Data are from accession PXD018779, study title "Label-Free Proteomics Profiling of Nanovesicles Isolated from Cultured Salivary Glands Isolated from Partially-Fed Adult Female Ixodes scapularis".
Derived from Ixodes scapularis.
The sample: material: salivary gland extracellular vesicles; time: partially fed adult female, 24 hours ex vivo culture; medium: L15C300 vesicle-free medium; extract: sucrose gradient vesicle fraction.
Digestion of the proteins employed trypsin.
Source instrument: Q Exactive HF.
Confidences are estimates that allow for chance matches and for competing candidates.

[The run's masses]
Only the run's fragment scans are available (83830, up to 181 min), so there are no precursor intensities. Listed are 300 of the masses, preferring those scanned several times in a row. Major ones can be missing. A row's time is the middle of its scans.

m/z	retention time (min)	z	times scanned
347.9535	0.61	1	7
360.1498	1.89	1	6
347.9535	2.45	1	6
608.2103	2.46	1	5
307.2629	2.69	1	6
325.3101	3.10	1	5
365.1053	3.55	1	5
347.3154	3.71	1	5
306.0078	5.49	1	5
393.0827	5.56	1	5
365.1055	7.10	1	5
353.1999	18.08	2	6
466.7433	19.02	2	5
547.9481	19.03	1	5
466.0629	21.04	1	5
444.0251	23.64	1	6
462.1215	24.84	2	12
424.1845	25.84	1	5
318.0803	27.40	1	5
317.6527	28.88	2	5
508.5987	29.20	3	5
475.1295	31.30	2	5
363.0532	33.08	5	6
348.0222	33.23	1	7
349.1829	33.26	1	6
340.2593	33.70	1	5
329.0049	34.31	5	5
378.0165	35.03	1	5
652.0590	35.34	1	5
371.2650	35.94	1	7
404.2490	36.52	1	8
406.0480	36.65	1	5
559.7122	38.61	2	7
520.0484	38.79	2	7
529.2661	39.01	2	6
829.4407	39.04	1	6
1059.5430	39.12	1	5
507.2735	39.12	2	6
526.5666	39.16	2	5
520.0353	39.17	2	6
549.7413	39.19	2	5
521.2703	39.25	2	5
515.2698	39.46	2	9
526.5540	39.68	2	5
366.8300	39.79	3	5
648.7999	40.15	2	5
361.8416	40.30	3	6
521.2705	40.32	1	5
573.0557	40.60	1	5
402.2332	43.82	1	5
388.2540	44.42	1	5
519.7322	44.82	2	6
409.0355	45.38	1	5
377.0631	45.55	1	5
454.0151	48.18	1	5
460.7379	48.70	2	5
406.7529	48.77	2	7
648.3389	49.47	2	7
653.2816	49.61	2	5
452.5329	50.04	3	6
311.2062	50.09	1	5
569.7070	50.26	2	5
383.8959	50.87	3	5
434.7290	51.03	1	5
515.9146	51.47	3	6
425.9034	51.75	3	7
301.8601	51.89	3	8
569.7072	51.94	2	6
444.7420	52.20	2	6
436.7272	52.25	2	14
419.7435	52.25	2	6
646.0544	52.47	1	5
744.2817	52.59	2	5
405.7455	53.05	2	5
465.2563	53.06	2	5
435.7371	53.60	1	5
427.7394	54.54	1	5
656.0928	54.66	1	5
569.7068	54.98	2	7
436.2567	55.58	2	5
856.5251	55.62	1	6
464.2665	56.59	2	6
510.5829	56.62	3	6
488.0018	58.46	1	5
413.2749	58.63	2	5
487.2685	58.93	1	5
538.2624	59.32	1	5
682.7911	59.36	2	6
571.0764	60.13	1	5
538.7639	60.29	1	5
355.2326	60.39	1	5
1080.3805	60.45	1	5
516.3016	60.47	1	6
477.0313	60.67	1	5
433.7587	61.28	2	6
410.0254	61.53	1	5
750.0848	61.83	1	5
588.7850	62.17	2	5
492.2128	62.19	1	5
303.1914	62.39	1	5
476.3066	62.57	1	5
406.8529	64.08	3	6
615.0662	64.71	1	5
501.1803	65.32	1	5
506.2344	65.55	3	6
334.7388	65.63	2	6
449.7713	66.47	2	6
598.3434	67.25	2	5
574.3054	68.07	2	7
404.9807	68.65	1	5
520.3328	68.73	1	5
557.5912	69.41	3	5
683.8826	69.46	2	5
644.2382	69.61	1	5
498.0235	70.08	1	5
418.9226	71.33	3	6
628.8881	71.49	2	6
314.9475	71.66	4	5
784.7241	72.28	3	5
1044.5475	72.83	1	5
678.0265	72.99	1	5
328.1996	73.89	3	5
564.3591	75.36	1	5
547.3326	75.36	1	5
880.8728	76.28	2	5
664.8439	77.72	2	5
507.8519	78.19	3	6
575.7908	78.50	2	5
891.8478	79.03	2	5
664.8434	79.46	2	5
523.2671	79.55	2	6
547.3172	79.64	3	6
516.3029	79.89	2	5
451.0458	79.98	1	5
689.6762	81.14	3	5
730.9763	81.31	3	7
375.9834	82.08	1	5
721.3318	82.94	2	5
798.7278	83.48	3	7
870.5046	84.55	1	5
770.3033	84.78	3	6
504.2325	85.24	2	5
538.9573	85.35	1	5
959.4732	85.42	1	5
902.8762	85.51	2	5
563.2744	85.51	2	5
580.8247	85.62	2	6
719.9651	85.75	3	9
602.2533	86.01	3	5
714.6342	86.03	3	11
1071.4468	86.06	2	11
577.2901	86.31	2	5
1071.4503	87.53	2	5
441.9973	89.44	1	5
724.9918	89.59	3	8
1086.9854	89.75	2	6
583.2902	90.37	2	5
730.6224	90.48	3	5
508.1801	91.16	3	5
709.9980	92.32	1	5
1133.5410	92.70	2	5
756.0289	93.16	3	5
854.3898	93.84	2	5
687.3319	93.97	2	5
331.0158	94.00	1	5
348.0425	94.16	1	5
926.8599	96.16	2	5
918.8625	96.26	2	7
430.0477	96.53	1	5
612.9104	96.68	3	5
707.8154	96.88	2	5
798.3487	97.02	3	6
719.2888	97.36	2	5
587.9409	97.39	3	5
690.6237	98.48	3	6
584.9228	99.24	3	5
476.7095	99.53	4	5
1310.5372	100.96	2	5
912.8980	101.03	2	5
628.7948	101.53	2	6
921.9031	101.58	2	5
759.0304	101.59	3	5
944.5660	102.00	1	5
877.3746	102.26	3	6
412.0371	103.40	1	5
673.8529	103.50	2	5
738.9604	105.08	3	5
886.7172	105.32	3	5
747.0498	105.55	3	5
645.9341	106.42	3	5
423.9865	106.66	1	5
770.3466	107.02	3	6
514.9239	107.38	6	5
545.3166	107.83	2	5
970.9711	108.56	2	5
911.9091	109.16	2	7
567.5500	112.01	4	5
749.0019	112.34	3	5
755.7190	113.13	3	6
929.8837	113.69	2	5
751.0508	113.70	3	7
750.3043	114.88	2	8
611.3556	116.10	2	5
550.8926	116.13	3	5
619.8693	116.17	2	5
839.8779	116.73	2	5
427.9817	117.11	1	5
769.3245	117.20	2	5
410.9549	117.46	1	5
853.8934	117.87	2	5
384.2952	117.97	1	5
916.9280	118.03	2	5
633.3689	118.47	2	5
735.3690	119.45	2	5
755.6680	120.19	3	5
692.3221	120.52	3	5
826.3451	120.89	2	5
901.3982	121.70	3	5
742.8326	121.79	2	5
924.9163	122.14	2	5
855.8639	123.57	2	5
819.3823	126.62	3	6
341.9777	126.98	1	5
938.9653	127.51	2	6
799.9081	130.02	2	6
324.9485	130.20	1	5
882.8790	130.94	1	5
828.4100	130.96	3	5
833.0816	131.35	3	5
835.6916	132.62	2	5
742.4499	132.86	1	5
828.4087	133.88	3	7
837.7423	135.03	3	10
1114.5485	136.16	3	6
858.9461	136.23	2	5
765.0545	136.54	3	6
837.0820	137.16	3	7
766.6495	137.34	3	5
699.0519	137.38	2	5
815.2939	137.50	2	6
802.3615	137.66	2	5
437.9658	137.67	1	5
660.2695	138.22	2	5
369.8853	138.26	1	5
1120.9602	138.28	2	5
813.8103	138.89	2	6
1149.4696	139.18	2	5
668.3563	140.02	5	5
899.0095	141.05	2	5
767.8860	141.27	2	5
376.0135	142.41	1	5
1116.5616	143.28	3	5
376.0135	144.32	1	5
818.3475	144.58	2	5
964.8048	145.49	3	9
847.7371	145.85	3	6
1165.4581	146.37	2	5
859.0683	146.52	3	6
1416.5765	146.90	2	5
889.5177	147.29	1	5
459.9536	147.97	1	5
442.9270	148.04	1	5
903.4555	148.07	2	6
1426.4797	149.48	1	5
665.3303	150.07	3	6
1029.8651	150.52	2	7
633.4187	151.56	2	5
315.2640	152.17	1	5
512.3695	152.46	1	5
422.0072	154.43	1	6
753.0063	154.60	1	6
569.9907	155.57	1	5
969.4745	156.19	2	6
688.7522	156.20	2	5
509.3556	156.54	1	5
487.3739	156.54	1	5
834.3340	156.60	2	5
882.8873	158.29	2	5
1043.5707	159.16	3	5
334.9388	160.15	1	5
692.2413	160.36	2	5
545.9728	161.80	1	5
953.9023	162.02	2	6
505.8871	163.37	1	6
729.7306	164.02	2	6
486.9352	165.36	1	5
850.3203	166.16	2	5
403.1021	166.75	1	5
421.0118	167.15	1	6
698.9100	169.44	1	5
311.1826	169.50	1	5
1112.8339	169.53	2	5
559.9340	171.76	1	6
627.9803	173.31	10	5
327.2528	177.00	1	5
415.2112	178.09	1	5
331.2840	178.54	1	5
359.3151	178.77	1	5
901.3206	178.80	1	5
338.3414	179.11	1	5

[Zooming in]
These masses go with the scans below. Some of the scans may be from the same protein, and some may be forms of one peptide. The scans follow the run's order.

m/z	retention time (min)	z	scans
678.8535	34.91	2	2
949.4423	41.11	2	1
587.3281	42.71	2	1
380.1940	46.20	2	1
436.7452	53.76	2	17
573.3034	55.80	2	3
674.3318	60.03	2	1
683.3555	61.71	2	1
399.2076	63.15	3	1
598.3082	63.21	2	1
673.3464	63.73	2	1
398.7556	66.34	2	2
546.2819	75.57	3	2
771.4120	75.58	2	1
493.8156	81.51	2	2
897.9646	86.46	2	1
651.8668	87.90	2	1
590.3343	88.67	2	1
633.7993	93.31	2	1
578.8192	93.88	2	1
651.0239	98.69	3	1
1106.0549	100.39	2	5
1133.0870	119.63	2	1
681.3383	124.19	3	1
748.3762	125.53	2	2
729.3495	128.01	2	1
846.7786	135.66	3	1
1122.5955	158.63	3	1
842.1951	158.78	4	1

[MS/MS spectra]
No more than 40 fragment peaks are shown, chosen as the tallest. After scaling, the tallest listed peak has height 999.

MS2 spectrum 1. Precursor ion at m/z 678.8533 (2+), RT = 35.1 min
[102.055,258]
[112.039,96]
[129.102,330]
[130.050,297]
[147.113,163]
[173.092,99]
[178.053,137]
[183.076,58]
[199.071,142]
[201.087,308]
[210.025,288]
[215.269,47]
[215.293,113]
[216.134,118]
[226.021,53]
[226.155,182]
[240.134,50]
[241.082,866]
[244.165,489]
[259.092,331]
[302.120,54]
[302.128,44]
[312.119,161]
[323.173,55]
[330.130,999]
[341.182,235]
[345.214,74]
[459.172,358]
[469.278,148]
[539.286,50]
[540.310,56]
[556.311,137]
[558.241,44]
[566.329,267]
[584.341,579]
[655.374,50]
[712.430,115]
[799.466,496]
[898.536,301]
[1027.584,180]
First choice: [Acetyl]-SEAEVSKPAATPK 0.99
From: Putative histone h1 (A0A4D5RTL4)
Assigned peaks:
mz,ion
102.06,a1
129.10,y1-H2O
130.05,b1
147.11,y1
173.09,int. AT
183.08,int. EA-H2O
201.09,int. EA
216.13,int. SK
226.16,y2-H2O
240.13,int. PAA
241.08,b2-H2O
244.17,y2
259.09,b2
312.12,b3-H2O
330.13,b3
341.18,int. PAAT
345.21,y3
459.17,b4
469.28,y5-H2O
558.24,b5
566.33,y6-H2O
584.34,y6
712.43,y7
799.47,y8
898.54,y9
1027.58,y10

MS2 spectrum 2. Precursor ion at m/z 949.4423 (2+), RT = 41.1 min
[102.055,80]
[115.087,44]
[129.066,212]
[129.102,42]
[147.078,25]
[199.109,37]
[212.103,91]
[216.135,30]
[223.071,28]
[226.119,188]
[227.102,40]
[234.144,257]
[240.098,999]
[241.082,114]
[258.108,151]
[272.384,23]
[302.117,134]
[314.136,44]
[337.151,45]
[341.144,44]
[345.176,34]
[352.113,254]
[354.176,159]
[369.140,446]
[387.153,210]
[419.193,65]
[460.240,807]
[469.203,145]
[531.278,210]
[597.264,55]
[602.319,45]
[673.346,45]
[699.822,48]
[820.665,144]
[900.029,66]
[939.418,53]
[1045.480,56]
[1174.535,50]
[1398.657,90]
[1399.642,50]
First choice: EQELPQQDQEAAAPESK 0.99
From: Putative mediator of rna polymerase ii transcription subunit 26 (tre31, F2YHA2)
Assigned peaks:
mz,ion
102.06,a1
129.10,y1-H2O
199.11,int. PE-CO
216.14,y2-H2O
226.12,int. PQ
227.10,int. PE
234.14,y2
240.10,b2-H2O
241.08,b2-NH3
258.11,b2
314.14,int. PES
345.18,y3-H2O
354.18,int. PQQ
369.14,b3-H2O
387.15,b3
460.24,y4
469.20,int. PQQD
531.28,y5
597.26,int. PQQDQ
602.32,y6
673.35,y7
699.82,y13++
1045.48,y10
1398.66,y13

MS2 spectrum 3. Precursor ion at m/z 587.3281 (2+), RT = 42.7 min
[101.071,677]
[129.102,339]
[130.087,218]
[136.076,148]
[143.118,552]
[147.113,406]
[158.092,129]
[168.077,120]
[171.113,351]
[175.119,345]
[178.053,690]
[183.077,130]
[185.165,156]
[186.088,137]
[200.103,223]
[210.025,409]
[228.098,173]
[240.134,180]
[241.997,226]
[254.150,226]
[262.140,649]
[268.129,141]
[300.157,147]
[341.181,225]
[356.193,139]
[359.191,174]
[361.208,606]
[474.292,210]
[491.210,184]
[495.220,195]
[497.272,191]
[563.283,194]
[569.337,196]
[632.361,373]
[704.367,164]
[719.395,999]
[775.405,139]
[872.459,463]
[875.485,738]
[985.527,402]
First choice: VAQGVSGTIVDK 0.99
From: Inosine-5'-monophosphate dehydrogenase (A0A4D5S1K2)
Assigned peaks:
mz,ion
101.07,Imm-Q
129.10,y1-H2O
130.09,y1-NH3
143.12,a2
147.11,y1
158.09,int. QG-CO
171.11,b2
186.09,int. QG
200.10,int. AQ
262.14,y2
356.19,b4
359.19,int. SGTI
361.21,y3
474.29,y4
632.36,y6
719.40,y7
875.49,y9
985.53,y10-H2O

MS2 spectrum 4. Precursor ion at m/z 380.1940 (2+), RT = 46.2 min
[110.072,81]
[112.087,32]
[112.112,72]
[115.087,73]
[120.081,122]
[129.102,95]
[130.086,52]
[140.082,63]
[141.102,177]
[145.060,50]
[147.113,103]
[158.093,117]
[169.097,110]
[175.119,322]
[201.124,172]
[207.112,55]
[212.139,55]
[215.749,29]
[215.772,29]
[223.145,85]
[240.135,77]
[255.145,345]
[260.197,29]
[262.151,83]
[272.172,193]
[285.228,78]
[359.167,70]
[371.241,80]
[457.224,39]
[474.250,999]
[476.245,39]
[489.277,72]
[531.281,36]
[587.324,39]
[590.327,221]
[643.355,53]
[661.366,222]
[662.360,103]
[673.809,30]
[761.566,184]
First choice: DGICVPR 0.90
From: Salivary protein Is3, putative (IscW_ISCW013982, B7QKR1)
Assigned peaks:
mz,ion
112.09,Imm-R-NH3
145.06,a2
158.09,y1-NH3
175.12,y1
255.15,y2-NH3
272.17,y2
371.24,y3
457.22,y4-NH3
474.25,y4

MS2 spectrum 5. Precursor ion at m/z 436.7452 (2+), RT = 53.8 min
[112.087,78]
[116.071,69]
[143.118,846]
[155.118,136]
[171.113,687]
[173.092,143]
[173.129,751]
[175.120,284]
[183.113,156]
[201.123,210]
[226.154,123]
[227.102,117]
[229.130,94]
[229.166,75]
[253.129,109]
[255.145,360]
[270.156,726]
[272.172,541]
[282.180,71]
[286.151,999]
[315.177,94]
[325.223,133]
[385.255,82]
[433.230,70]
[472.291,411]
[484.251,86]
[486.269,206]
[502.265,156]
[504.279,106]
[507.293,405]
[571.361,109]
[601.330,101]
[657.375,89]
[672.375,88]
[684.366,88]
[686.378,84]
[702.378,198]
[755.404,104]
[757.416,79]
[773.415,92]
First choice: unidentified

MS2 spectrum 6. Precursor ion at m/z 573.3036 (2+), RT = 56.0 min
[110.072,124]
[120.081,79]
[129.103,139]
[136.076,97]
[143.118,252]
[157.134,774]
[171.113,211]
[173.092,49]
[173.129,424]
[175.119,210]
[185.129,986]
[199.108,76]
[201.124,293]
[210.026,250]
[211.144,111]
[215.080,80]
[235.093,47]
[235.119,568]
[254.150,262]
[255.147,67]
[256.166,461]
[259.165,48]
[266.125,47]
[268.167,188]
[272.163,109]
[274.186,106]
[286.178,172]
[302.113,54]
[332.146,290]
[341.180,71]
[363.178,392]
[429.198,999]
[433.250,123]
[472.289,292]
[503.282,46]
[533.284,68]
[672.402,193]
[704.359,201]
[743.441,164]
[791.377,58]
First choice: ALAVPHQPPTD 0.98
From: glutathione transferase (A0A4D5RKK7)
Assigned peaks:
mz,ion
110.07,Imm-H
143.12,int. AV-CO
157.13,a2
171.11,int. AV
185.13,b2
199.11,int. PT
235.09,y2
235.12,int. PH
256.17,b3
266.13,int. HQ
268.17,int. AVP
332.15,y3
363.18,int. PHQ
429.20,y4
791.38,y7

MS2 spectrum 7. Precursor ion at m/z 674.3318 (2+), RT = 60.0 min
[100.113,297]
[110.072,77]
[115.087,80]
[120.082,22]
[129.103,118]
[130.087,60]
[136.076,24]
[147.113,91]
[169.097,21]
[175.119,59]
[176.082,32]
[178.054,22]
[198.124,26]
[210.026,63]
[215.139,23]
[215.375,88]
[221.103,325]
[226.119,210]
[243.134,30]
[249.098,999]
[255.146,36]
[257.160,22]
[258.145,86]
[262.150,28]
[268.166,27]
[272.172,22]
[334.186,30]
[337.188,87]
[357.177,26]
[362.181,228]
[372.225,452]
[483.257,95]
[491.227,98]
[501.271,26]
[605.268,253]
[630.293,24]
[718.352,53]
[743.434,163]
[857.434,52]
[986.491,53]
First choice: [Gln->pyro-Glu]-QHLENLEEPQK 0.99
From: Putative mediator of rna polymerase ii transcription subunit 26 (tre31, F2YHA2)
Assigned peaks:
mz,ion
110.07,Imm-H
129.10,y1-H2O
130.09,y1-NH3
147.11,y1
198.12,int. PQ-CO
215.14,int. LE-CO
221.10,a2
226.12,int. PQ
243.13,int. LE
249.10,b2
257.16,y2-H2O
258.15,y2-NH3
334.19,a3
357.18,int. LEN
362.18,b3
372.23,y3
483.26,y4-H2O
491.23,b4
501.27,y4
605.27,b5
718.35,b6
857.43,y7
986.49,y8

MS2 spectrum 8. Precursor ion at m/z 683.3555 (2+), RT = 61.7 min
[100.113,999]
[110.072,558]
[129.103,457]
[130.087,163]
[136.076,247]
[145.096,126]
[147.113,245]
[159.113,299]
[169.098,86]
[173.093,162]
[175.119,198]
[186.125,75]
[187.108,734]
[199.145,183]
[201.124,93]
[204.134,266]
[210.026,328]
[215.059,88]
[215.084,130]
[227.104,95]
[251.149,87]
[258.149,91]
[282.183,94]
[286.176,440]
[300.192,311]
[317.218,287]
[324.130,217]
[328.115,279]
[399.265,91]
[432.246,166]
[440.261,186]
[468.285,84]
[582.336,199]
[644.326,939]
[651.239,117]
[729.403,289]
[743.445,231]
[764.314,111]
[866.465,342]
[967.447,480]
First choice: SVVIHADPDDLGK 0.99
From: superoxide dismutase (A0A4D5S5U8)
Assigned peaks:
mz,ion
110.07,Imm-H
129.10,y1-H2O
130.09,y1-NH3
147.11,y1
159.11,a2
169.10,b2-H2O
186.13,y2-H2O
187.11,b2
199.15,int. VV
204.13,y2
251.15,int. IH
286.18,b3
300.19,y3-NH3
317.22,y3
324.13,int. HAD
328.12,int. DPD
399.27,b4
432.25,y4
644.33,y6
967.45,y9

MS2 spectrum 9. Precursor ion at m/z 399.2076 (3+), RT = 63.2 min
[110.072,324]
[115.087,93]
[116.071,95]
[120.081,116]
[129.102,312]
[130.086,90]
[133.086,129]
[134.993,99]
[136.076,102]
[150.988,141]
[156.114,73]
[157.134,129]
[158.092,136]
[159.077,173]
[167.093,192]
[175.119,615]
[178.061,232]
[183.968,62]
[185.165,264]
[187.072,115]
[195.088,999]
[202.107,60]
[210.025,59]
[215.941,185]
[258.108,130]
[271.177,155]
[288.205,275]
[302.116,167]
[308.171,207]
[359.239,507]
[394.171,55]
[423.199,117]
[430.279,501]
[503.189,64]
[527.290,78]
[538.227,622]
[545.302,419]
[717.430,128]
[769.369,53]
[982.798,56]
First choice: GHIDDIDAAIR 0.99
From: Activated RNA polymerase II transcriptional coactivator p15 (A0A4D5S377)
Assigned peaks:
mz,ion
110.07,Imm-H
158.09,y1-NH3
159.08,int. DA-CO
167.09,a2
175.12,y1
187.07,int. DA
195.09,b2
258.11,int. DAA
271.18,y2-NH3
288.21,y2
308.17,b3
359.24,y3
423.20,b4
430.28,y4
527.29,y5-H2O
538.23,b5
545.30,y5

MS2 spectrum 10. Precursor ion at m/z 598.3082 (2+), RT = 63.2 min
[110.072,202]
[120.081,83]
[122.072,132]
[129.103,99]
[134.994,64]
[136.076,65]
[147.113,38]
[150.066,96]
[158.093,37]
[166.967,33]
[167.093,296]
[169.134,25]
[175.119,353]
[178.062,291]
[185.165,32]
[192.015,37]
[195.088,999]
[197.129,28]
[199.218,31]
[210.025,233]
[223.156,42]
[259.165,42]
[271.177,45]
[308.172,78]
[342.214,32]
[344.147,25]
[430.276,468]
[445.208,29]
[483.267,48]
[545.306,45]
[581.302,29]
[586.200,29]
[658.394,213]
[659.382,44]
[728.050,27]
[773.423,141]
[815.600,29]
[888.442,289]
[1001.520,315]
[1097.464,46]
The same neutral mass as scan 9, at another charge and at about the same time. Recurring here: scan 9's b2, b3, y1, y4 and y5.
First choice: GHIDDIDAAIR 0.99
From: Activated RNA polymerase II transcriptional coactivator p15 (A0A4D5S377)
Assigned peaks:
mz,ion
110.07,Imm-H
158.09,y1-NH3
167.09,a2
175.12,y1
195.09,b2
271.18,y2-NH3
308.17,b3
342.21,y3-NH3
344.15,int. IDD
430.28,y4
545.31,y5
658.39,y6
773.42,y7
888.44,y8
1001.52,y9

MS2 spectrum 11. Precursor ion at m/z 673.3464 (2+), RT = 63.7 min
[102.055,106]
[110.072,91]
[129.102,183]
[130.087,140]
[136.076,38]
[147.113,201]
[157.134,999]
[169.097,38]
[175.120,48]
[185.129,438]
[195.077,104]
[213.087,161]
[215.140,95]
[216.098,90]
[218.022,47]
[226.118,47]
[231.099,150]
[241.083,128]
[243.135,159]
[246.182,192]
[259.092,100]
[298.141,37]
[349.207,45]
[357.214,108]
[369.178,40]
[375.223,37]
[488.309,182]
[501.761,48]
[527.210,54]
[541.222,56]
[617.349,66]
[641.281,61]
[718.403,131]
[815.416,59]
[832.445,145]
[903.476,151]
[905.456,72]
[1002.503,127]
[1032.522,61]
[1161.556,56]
First choice: ALEEANTELEVK 0.99
From: Keratin, type I cytoskeletal 17 (KRT17, Q04695, Homo sapiens) (or a close relative), a common contaminant
Assigned peaks:
mz,ion
102.06,Imm-E
129.10,y1-H2O
130.09,y1-NH3
147.11,y1
157.13,a2
185.13,b2
213.09,int. TE-H2O
215.14,int. LE-CO
216.10,int. NT
231.10,int. TE
241.08,int. EE-H2O
243.14,int. LE
246.18,y2
259.09,int. EE
357.21,y3-H2O
375.22,y3
488.31,y4
617.35,y5
718.40,y6
815.42,y7-NH3
832.45,y7
903.48,y8
1032.52,y9
1161.56,y10

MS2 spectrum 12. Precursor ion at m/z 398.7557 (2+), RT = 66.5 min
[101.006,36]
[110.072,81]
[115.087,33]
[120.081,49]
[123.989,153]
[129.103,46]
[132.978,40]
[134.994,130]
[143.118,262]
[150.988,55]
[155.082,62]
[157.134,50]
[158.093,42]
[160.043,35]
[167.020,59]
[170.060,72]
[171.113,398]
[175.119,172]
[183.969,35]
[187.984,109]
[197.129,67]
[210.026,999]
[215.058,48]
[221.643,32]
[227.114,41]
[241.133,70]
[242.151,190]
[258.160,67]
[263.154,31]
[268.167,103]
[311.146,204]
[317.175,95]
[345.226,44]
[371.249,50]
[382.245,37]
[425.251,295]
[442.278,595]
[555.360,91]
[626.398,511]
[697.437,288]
First choice: VAALPGLR 0.99
From: glutathione transferase (A0A4D5RKK7)
Assigned peaks:
mz,ion
143.12,a2
155.08,int. PG
158.09,y1-NH3
171.11,b2
175.12,y1
221.64,y4++
242.15,b3
268.17,int. LPG
345.23,y3
425.25,y4-NH3
442.28,y4
555.36,y5
626.40,y6
697.44,y7

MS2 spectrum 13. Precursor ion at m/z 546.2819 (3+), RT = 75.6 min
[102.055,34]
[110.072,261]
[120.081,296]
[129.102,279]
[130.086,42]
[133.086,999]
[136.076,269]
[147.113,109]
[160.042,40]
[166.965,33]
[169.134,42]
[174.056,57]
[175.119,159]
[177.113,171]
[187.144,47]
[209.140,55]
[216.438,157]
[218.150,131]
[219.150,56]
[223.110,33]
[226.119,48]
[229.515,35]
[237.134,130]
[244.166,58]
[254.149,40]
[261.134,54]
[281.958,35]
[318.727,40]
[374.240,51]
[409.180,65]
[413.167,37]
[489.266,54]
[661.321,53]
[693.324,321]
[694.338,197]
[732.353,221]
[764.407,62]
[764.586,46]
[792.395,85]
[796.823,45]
First choice: HVGDLGNVIAGDDGVAK 0.99
From: superoxide dismutase (A0A4D5S5U8)
Assigned peaks:
mz,ion
110.07,Imm-H
129.10,y1-H2O
130.09,y1-NH3
147.11,y1
209.14,a2
218.15,y2
237.13,b2
374.24,y4
409.18,b4
489.27,y5
661.32,y7
693.32,b7
732.35,y8
764.41,a8
792.40,b8

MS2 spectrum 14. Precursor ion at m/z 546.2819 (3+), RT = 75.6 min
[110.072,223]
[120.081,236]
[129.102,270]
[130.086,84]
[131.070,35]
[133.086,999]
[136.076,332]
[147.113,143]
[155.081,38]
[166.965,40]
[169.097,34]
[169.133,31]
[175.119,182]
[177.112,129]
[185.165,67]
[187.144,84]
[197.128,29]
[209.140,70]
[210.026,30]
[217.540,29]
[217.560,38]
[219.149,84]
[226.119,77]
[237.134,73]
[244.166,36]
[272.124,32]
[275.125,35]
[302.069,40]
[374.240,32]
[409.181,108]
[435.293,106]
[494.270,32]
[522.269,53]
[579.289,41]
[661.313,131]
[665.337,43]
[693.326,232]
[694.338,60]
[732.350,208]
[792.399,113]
Same precursor as scan 13 and at about the same time. Recurring here: that scan's b2, b4, b7, b8, y1, y4, y7 and y8.
First choice: HVGDLGNVIAGDDGVAK 0.99
From: superoxide dismutase (A0A4D5S5U8)
Assigned peaks:
mz,ion
110.07,Imm-H
129.10,y1-H2O
130.09,y1-NH3
147.11,y1
209.14,a2
237.13,b2
272.12,int. VGD
374.24,y4
409.18,b4
494.27,a5
522.27,b5
579.29,b6
661.31,y7
665.34,a7
693.33,b7
732.35,y8
792.40,b8

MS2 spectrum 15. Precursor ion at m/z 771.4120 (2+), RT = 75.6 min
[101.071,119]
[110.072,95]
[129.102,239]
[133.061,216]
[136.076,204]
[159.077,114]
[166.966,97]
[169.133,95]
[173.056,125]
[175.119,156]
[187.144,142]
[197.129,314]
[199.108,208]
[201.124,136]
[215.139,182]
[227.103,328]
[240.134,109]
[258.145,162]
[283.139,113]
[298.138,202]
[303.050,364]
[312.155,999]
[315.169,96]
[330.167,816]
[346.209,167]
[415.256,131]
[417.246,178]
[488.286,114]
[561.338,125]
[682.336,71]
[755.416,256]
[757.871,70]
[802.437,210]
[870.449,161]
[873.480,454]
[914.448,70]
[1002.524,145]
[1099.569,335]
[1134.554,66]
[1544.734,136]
First choice: LTDLPEAGGSLAAAQK 0.99
From: Putative vacuolar assembly/sorting protein did4 (A0A4D5S4Q8)
Assigned peaks:
mz,ion
101.07,Imm-Q
129.10,y1-H2O
187.14,a2
197.13,b2-H2O
199.11,int. PE-CO
201.12,int. SL
215.14,b2
227.10,int. PE
258.15,y2-NH3
298.14,int. PEA
312.16,b3-H2O
315.17,int. GGSL
330.17,b3
346.21,y3
417.25,y4
488.29,y5
802.44,y9
873.48,y10
1002.52,y11
1099.57,y12

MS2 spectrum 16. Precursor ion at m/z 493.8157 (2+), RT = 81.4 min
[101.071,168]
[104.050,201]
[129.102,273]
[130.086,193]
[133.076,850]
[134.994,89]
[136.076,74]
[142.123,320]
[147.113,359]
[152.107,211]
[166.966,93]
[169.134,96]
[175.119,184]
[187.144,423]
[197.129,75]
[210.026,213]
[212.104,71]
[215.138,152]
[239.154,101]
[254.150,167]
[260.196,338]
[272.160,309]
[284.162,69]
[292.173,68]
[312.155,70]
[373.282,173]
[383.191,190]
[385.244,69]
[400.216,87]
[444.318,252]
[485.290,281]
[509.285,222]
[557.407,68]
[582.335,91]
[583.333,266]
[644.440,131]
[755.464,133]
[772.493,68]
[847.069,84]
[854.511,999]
First choice: LTQSLAILK 0.99
From: glutathione transferase (A0A4D5RKK7)
Assigned peaks:
mz,ion
101.07,Imm-Q
129.10,y1-H2O
130.09,y1-NH3
147.11,y1
187.14,a2
197.13,b2-H2O
215.14,b2
254.15,int. SLA-H2O
260.20,y2
272.16,int. SLA
373.28,y3
385.24,int. SLAI
400.22,int. QSLA
444.32,y4
557.41,y5
644.44,y6
755.46,y7-NH3
772.49,y7

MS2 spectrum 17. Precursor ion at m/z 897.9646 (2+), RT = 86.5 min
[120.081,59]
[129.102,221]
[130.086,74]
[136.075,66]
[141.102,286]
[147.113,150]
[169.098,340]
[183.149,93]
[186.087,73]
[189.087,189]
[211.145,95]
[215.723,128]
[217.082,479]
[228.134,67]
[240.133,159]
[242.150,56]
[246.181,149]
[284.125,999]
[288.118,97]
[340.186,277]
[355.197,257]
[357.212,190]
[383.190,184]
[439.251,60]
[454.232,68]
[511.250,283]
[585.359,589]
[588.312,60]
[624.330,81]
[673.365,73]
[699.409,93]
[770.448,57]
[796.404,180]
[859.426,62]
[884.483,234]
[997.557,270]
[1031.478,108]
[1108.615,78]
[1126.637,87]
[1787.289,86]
First choice: SEAPADVQINANPIEVK 0.99
From: Secreted salivary gland peptide, putative (8024991, B7P5P7)
Assigned peaks:
mz,ion
129.10,y1-H2O
130.09,y1-NH3
147.11,y1
189.09,a2
217.08,b2
240.13,int. APA
246.18,y2
284.13,int. PAD
288.12,b3
340.19,int. PIE
357.21,y3-H2O
383.19,int. PADV
454.23,int. NPIE
511.25,int. PADVQ
585.36,y5
624.33,int. PADVQI
699.41,y6
884.48,y8

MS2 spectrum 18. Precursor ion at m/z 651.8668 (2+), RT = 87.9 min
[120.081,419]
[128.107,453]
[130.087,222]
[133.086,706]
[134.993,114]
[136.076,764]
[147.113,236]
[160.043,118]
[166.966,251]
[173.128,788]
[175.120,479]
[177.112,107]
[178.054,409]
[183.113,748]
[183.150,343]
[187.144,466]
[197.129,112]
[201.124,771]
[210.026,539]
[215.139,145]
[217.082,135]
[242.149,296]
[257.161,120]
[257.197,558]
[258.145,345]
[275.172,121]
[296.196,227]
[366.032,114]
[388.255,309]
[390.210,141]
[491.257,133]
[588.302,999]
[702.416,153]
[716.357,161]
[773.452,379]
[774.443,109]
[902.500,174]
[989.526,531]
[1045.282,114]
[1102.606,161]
First choice: VTLSEANSLLQK 0.99
From: Inosine-5'-monophosphate dehydrogenase (A0A4D5S1K2)
Assigned peaks:
mz,ion
130.09,y1-NH3
147.11,y1
173.13,a2
183.11,b2-H2O
201.12,b2
257.16,y2-H2O
258.15,y2-NH3
275.17,y2
296.20,b3-H2O
388.26,y3
702.42,y6
773.45,y7
902.50,y8
989.53,y9
1102.61,y10

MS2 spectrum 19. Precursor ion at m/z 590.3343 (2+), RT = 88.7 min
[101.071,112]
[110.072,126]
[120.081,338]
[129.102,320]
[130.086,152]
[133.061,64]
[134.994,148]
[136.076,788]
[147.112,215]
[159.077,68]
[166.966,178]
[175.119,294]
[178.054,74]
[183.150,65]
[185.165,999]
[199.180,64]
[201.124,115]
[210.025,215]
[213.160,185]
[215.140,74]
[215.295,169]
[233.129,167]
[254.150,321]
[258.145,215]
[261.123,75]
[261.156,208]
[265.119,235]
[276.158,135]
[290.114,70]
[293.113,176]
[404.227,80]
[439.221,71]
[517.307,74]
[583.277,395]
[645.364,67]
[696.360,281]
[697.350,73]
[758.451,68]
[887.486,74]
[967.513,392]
First choice: VIGTLLGSYEK 0.99
From: Eukaryotic translation initiation factor 3 subunit F (IscW_ISCW001816, B7P2T8)
Assigned peaks:
mz,ion
129.10,y1-H2O
130.09,y1-NH3
136.08,Imm-Y
147.11,y1
159.08,int. GT
185.17,a2
213.16,b2
215.14,int. TL
258.15,y2-H2O
265.12,int. YE-CO
276.16,y2
293.11,int. YE
439.22,y3
583.28,y5
696.36,y6
967.51,y9

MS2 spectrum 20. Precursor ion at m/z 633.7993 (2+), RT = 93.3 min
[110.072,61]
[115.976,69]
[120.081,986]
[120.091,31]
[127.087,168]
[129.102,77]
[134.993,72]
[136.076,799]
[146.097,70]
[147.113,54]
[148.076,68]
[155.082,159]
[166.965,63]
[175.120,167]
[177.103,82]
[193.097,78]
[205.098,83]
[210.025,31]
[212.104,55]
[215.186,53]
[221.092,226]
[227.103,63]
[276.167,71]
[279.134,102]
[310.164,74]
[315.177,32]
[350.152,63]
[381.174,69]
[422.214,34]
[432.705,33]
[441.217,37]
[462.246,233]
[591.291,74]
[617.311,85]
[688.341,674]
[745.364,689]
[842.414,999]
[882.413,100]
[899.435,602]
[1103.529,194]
First choice: YGFGPGPEWTR 0.99
From: glutathione transferase (A0A4D5RKK7)
Assigned peaks:
mz,ion
120.08,Imm-F
127.09,int. GP-CO
136.08,Imm-Y
155.08,int. GP
175.12,y1
177.10,int. GF-CO
193.10,a2
205.10,int. GF
212.10,int. GPG
221.09,b2
227.10,int. PE
276.17,y2
350.15,b3-H2O
381.17,int. PGPE
441.22,y8-H2O++
462.25,y3
591.29,y4
688.34,y5
745.36,y6
842.41,y7
882.41,y8-NH3
899.44,y8
1103.53,y10

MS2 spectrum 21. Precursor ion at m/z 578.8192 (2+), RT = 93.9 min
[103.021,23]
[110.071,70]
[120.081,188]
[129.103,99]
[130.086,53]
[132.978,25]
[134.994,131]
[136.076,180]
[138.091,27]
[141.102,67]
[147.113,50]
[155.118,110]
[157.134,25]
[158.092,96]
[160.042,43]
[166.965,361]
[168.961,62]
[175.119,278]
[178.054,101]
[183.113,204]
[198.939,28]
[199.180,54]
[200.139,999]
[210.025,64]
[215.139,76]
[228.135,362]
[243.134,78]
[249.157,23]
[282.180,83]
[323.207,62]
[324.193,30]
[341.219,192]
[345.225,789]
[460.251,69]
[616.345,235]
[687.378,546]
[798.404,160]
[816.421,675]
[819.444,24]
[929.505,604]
First choice: NLIEAGVDGLR 0.99
From: Inosine-5'-monophosphate dehydrogenase (A0A4D5S1K2)
Assigned peaks:
mz,ion
158.09,y1-NH3
175.12,y1
200.14,a2
215.14,int. IE-CO
228.14,b2
243.13,int. IE
323.21,b3-H2O
324.19,b3-NH3
341.22,b3
345.23,y3
460.25,y4
616.35,y6
687.38,y7
798.40,y8-H2O
816.42,y8
929.51,y9

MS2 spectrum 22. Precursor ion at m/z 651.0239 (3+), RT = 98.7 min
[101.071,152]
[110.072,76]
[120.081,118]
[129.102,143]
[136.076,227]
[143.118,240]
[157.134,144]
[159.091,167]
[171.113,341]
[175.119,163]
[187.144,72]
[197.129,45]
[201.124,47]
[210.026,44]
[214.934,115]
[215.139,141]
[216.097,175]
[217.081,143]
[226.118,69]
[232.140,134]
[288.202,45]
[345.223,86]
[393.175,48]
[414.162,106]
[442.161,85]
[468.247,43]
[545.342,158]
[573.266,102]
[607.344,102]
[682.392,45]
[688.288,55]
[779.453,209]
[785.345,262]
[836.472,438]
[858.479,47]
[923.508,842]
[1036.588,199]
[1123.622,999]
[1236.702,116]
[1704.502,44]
First choice: VAITDSQISLSGPHSIIGR 0.99
From: superoxide dismutase (A0A4D5S5U8)
Assigned peaks:
mz,ion
101.07,Imm-Q
110.07,Imm-H
143.12,a2
171.11,b2
175.12,y1
187.14,int. IT-CO
197.13,int. IT-H2O
201.12,int. IS
215.14,int. IT
216.10,int. SQ
217.08,int. TD
232.14,y2
345.22,y3
545.34,y5
682.39,y6
779.45,y7
836.47,y8
923.51,y9
1036.59,y10
1123.62,y11
1236.70,y12

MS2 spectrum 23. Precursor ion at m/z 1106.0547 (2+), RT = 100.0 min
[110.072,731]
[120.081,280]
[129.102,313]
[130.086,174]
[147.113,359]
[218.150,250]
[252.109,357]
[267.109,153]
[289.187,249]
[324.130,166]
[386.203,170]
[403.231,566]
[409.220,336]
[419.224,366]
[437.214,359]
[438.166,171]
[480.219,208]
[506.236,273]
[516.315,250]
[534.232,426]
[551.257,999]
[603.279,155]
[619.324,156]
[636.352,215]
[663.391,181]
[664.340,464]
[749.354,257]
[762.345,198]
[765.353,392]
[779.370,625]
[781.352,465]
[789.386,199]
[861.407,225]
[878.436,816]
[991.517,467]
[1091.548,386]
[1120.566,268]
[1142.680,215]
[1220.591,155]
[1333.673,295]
First choice: LGEHNIDVLEGNEQFINAAK 0.99
From: Trypsin (P00761, Sus scrofa), a common contaminant
Assigned peaks:
mz,ion
110.07,Imm-H
120.08,Imm-F
129.10,y1-H2O
130.09,y1-NH3
147.11,y1
218.15,y2
252.11,int. HN
267.11,int. EH
289.19,y3
324.13,int. GEH
386.20,y4-NH3
403.23,y4
409.22,a4
437.21,b4
480.22,int. HNID
516.32,y5
534.23,b5-NH3
551.26,b5
664.34,b6
762.35,b7-NH3
779.37,b7
861.41,b8-NH3
878.44,b8
991.52,b9
1091.55,y10
1120.57,b10
1220.59,y11
1333.67,y12

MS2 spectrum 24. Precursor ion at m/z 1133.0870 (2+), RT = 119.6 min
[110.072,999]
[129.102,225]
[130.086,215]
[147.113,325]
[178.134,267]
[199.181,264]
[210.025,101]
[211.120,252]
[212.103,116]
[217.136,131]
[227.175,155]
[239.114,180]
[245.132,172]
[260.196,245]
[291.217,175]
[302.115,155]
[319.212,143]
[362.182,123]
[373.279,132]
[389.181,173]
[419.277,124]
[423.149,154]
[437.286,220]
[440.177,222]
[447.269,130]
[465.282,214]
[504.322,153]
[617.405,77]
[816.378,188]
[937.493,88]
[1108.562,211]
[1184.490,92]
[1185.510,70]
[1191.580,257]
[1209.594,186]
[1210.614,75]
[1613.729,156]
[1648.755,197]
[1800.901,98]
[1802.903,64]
First choice: IITHPNFNGNTLDND[Dehydrated]IMLIK 0.40; alternatively IITHPNFNGNTLD[Dehydrated]NDIMLIK 0.40; alternatively IITHPNFNGNT[Dehydrated]LDNDIMLIK 0.10
From: Trypsin (P00761, Sus scrofa), a common contaminant
Assigned peaks for the leading candidate:
mz,ion
110.07,Imm-H
129.10,y1-H2O
130.09,y1-NH3
147.11,y1
199.18,a2
211.12,int. TH-CO
212.10,int. PN
217.14,int. IM-CO
227.18,b2
239.11,int. TH
245.13,int. IM
260.20,y2
373.28,y3
437.29,a4
440.18,int. LDND[Dehydrated]
447.27,b4-H2O
465.28,b4
504.32,y4
617.41,y5
816.38,b15-NH3++
937.49,b8
1108.56,b10
1191.58,b11-H2O
1209.59,b11
1648.76,b15
1800.90,y16

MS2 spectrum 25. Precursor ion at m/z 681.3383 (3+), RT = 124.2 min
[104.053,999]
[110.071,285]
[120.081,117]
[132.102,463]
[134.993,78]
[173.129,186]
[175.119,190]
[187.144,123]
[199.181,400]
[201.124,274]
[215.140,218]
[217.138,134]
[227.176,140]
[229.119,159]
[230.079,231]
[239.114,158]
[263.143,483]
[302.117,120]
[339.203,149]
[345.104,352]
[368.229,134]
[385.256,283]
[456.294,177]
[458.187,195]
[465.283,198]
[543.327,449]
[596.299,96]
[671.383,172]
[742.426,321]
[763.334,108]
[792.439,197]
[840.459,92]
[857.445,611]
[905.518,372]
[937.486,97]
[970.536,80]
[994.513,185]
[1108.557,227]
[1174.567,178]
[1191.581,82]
First choice: IITHPNFNGNTLDNDIML 0.90
From: Trypsin (P00761, Sus scrofa), a common contaminant
Assigned peaks:
mz,ion
104.05,Imm-M
110.07,Imm-H
120.08,Imm-F
132.10,y1
199.18,a2
227.18,b2
263.14,y2
345.10,int. DND
458.19,int. LDND
465.28,b4
596.30,b11-H2O++
937.49,b8
994.51,b9
1108.56,b10

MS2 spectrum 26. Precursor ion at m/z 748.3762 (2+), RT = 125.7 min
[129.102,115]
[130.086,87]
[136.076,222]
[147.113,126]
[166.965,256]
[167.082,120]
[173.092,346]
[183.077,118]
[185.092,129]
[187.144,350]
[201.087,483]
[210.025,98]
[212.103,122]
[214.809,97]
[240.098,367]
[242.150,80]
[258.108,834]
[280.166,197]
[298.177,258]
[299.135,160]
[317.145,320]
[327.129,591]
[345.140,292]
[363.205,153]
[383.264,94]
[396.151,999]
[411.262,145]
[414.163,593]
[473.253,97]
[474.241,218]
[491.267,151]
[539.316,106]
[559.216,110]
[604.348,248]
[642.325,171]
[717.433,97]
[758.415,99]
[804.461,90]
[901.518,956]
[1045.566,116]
First choice: [+26.0157]-SSGSSYPSLLQCLK 0.40
From: Trypsin (P00761, Sus scrofa), a common contaminant, if the peptide is right
Assigned peaks:
mz,ion
129.10,y1-H2O
130.09,y1-NH3
136.08,Imm-Y
147.11,y1
167.08,int. PS-H2O
173.09,a2
183.08,b2-H2O
185.09,int. PS
201.09,b2
240.10,b3-H2O
242.15,int. LQ
258.11,b3
280.17,int. PSL-H2O
298.18,int. PSL
317.15,a4
327.13,b4-H2O
345.14,b4
363.21,y3
411.26,int. PSLL
414.16,b5-H2O
473.25,y4-H2O
474.24,y4-NH3
491.27,y4
539.32,int. PSLLQ
604.35,y5
642.33,int. PSLLQC
717.43,y6
804.46,y7
901.52,y8

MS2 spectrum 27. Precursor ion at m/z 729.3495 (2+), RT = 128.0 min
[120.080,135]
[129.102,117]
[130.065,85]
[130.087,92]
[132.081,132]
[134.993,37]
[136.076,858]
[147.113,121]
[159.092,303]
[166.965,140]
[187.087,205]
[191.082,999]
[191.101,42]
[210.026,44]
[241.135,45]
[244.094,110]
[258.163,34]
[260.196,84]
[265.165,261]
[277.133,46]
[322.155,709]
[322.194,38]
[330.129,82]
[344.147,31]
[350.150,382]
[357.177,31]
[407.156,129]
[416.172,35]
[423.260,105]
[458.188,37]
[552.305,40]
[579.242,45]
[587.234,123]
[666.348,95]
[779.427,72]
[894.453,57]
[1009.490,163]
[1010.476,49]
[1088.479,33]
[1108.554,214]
First choice: YWVDDINEYLK 0.99
From: Na+/K+ ATPase, beta subunit, putative (IscW_ISCW016921, B7PDF7)
Assigned peaks:
mz,ion
129.10,y1-H2O
130.09,y1-NH3
136.08,Imm-Y
147.11,y1
159.09,Imm-W
244.09,int. NE
260.20,y2
322.16,a2
330.13,int. VDD
344.15,int. DDI
350.15,b2
357.18,int. INE
407.16,int. NEY
423.26,y3
458.19,int. DDIN
552.31,y4
666.35,y5
779.43,y6
894.45,y7
1009.49,y8
1108.55,y9

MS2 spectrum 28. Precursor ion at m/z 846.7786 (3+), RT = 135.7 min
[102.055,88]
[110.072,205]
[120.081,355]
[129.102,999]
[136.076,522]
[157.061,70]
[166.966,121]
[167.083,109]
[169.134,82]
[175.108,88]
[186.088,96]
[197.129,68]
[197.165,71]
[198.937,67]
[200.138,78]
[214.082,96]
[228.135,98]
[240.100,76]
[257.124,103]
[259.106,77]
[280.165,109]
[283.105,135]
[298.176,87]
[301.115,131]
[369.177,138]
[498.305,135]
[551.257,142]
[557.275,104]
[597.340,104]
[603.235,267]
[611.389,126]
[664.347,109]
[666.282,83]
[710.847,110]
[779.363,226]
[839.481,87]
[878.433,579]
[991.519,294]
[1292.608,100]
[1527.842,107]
Compared with scan 23, this peptide measures about 327.22 Da heavier. The peaks in common include scan 23's b5, b6, b7, b8 and b9.
First choice: LGEHNIDVLEGNEQFINAAKIIT 0.90
From: Trypsin (P00761, Sus scrofa), a common contaminant
Assigned peaks:
mz,ion
102.06,y1-H2O
110.07,Imm-H
120.08,Imm-F
257.12,int. NAA
283.11,int. EGN-H2O
301.12,int. EGN
551.26,b5
664.35,b6
710.85,b13++
779.36,b7
878.43,b8
991.52,b9

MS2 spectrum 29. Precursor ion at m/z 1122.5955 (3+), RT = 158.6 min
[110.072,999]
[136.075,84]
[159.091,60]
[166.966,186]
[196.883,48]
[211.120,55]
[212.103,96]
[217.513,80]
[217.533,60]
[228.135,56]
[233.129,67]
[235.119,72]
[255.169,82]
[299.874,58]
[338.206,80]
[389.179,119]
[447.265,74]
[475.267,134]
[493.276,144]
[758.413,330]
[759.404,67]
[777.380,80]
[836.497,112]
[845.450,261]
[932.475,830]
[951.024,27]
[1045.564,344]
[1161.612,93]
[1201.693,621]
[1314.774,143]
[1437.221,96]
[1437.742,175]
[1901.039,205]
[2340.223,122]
First choice: [Dimethyl]-IITHPNFNGNTLDNDIMLIK[Dimethyl]LSSPATLNSR 0.40
From: Trypsin (P00761, Sus scrofa), a common contaminant, if the peptide is right
Assigned peaks:
mz,ion
110.07,Imm-H
212.10,int. PN
228.14,int. LN
235.12,int. HP
758.41,y7
836.50,y15++
845.45,y8
932.48,y9
951.02,y17++
1045.56,y10
1201.69,y11
1314.77,y12
1437.22,y26++
1901.04,y17

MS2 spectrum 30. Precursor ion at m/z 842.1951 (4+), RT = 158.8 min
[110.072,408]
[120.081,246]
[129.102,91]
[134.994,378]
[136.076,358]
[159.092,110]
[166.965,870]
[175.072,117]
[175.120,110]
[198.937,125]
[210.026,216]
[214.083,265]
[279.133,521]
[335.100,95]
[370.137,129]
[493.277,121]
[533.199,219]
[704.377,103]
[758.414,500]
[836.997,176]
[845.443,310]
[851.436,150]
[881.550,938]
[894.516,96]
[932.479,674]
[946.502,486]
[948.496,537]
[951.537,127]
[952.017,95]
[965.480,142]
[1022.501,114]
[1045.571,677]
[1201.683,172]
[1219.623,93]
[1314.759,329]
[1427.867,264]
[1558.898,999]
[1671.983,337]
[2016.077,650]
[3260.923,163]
First choice: [Dimethyl]-IITHPNFNGNTLDNDIMLIK[Dimethyl]LSSPATLNSR 0.40
From: Trypsin (P00761, Sus scrofa), a common contaminant, if the peptide is right
Assigned peaks:
mz,ion
110.07,Imm-H
120.08,Imm-F
175.07,int. SS
175.12,y1
758.41,y7
845.44,y8
932.48,y9
948.50,b8-NH3
1045.57,y10
1201.68,y11
1219.62,b11-H2O
1314.76,y12
1427.87,y13
1558.90,y14
1671.98,y15
2016.08,y18

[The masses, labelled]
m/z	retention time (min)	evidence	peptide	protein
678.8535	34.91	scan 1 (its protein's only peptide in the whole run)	[Acetyl]-SEAEVSKPAATPK	Putative histone h1 (A0A4D5RTL4) (rests on one peptide)
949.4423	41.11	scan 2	EQELPQQDQEAAAPESK	tre31
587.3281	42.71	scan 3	VAQGVSGTIVDK	Inosine-5'-monophosphate dehydrogenase (A0A4D5S1K2)
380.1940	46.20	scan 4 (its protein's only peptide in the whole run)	DGICVPR	Salivary protein Is3, putative (B7QKR1) (rests on one peptide)
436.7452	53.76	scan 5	unassigned	-
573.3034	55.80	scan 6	ALAVPHQPPTD	glutathione transferase (A0A4D5RKK7)
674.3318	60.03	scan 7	[Gln->pyro-Glu]-QHLENLEEPQK	tre31
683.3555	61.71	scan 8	SVVIHADPDDLGK	superoxide dismutase (A0A4D5S5U8)
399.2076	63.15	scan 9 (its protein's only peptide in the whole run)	GHIDDIDAAIR	Activated RNA polymerase II transcriptional coactivator p15 (A0A4D5S377) (rests on one peptide)
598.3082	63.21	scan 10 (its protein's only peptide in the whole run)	GHIDDIDAAIR	Activated RNA polymerase II transcriptional coactivator p15 (A0A4D5S377) (rests on one peptide)
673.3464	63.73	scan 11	ALEEANTELEVK	KRT17 of Homo sapiens (or a close relative), a contaminant
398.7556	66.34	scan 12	VAALPGLR	glutathione transferase (A0A4D5RKK7)
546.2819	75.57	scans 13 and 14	HVGDLGNVIAGDDGVAK	superoxide dismutase (A0A4D5S5U8)
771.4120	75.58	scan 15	LTDLPEAGGSLAAAQK	Putative vacuolar assembly/sorting protein did4 (A0A4D5S4Q8)
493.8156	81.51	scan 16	LTQSLAILK	glutathione transferase (A0A4D5RKK7)
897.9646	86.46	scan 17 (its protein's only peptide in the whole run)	SEAPADVQINANPIEVK	Secreted salivary gland peptide, putative (B7P5P7) (rests on one peptide)
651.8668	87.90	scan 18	VTLSEANSLLQK	Inosine-5'-monophosphate dehydrogenase (A0A4D5S1K2)
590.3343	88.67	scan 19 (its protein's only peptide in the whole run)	VIGTLLGSYEK	Eukaryotic translation initiation factor 3 subunit F (B7P2T8) (rests on one peptide)
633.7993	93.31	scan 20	YGFGPGPEWTR	glutathione transferase (A0A4D5RKK7)
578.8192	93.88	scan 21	NLIEAGVDGLR	Inosine-5'-monophosphate dehydrogenase (A0A4D5S1K2)
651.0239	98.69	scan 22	VAITDSQISLSGPHSIIGR	superoxide dismutase (A0A4D5S5U8)
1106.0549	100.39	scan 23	LGEHNIDVLEGNEQFINAAK	Trypsin (P00761) of Sus scrofa, a contaminant
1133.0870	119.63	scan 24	IITHPNFNGNTLDND[Dehydrated]IMLIK (site uncertain)	Trypsin (P00761) of Sus scrofa, a contaminant
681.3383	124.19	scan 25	IITHPNFNGNTLDNDIML	Trypsin (P00761) of Sus scrofa, a contaminant
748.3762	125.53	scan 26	[+26.0157]-SSGSSYPSLLQCLK (only a guess)	Trypsin (P00761) of Sus scrofa, a contaminant, if the peptide is right
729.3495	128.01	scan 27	YWVDDINEYLK	Na+/K+ ATPase, beta subunit, putative (B7PDF7)
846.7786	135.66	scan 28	LGEHNIDVLEGNEQFINAAKIIT	Trypsin (P00761) of Sus scrofa, a contaminant
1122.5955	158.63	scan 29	[Dimethyl]-IITHPNFNGNTLDNDIMLIK[Dimethyl]LSSPATLNSR (only a guess)	Trypsin (P00761) of Sus scrofa, a contaminant, if the peptide is right
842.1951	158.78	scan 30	[Dimethyl]-IITHPNFNGNTLDNDIMLIK[Dimethyl]LSSPATLNSR (only a guess)	Trypsin (P00761) of Sus scrofa, a contaminant, if the peptide is right

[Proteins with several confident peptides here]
- Scans 2 and 7: 2 peptides of Putative mediator of rna polymerase ii transcription subunit 26 (tre31, F2YHA2). These scans cover residues 84-100 and 181-191 of its 302 residues.
- Scans 3, 18 and 21: 3 peptides of Inosine-5'-monophosphate dehydrogenase (A0A4D5S1K2). These scans cover residues 187-198, 307-317 and 437-448 of its 512 residues.
- Scans 6, 12, 16 and 20: 4 peptides of glutathione transferase (A0A4D5RKK7). These scans cover residues 33-43, 70-78, 191-198 and 218-228 of its 228 residues.
- Scans 8, 13, 14 and 22: 3 peptides of superoxide dismutase (A0A4D5S5U8). These scans cover residues 86-134 of its 159 residues.
- Scans 23, 24, 25 and 28: 4 peptides of Trypsin (P00761, Sus scrofa), a common contaminant. These scans cover residues 58-97 of its 231 residues. Scans 26, 29 and 30 may belong here too.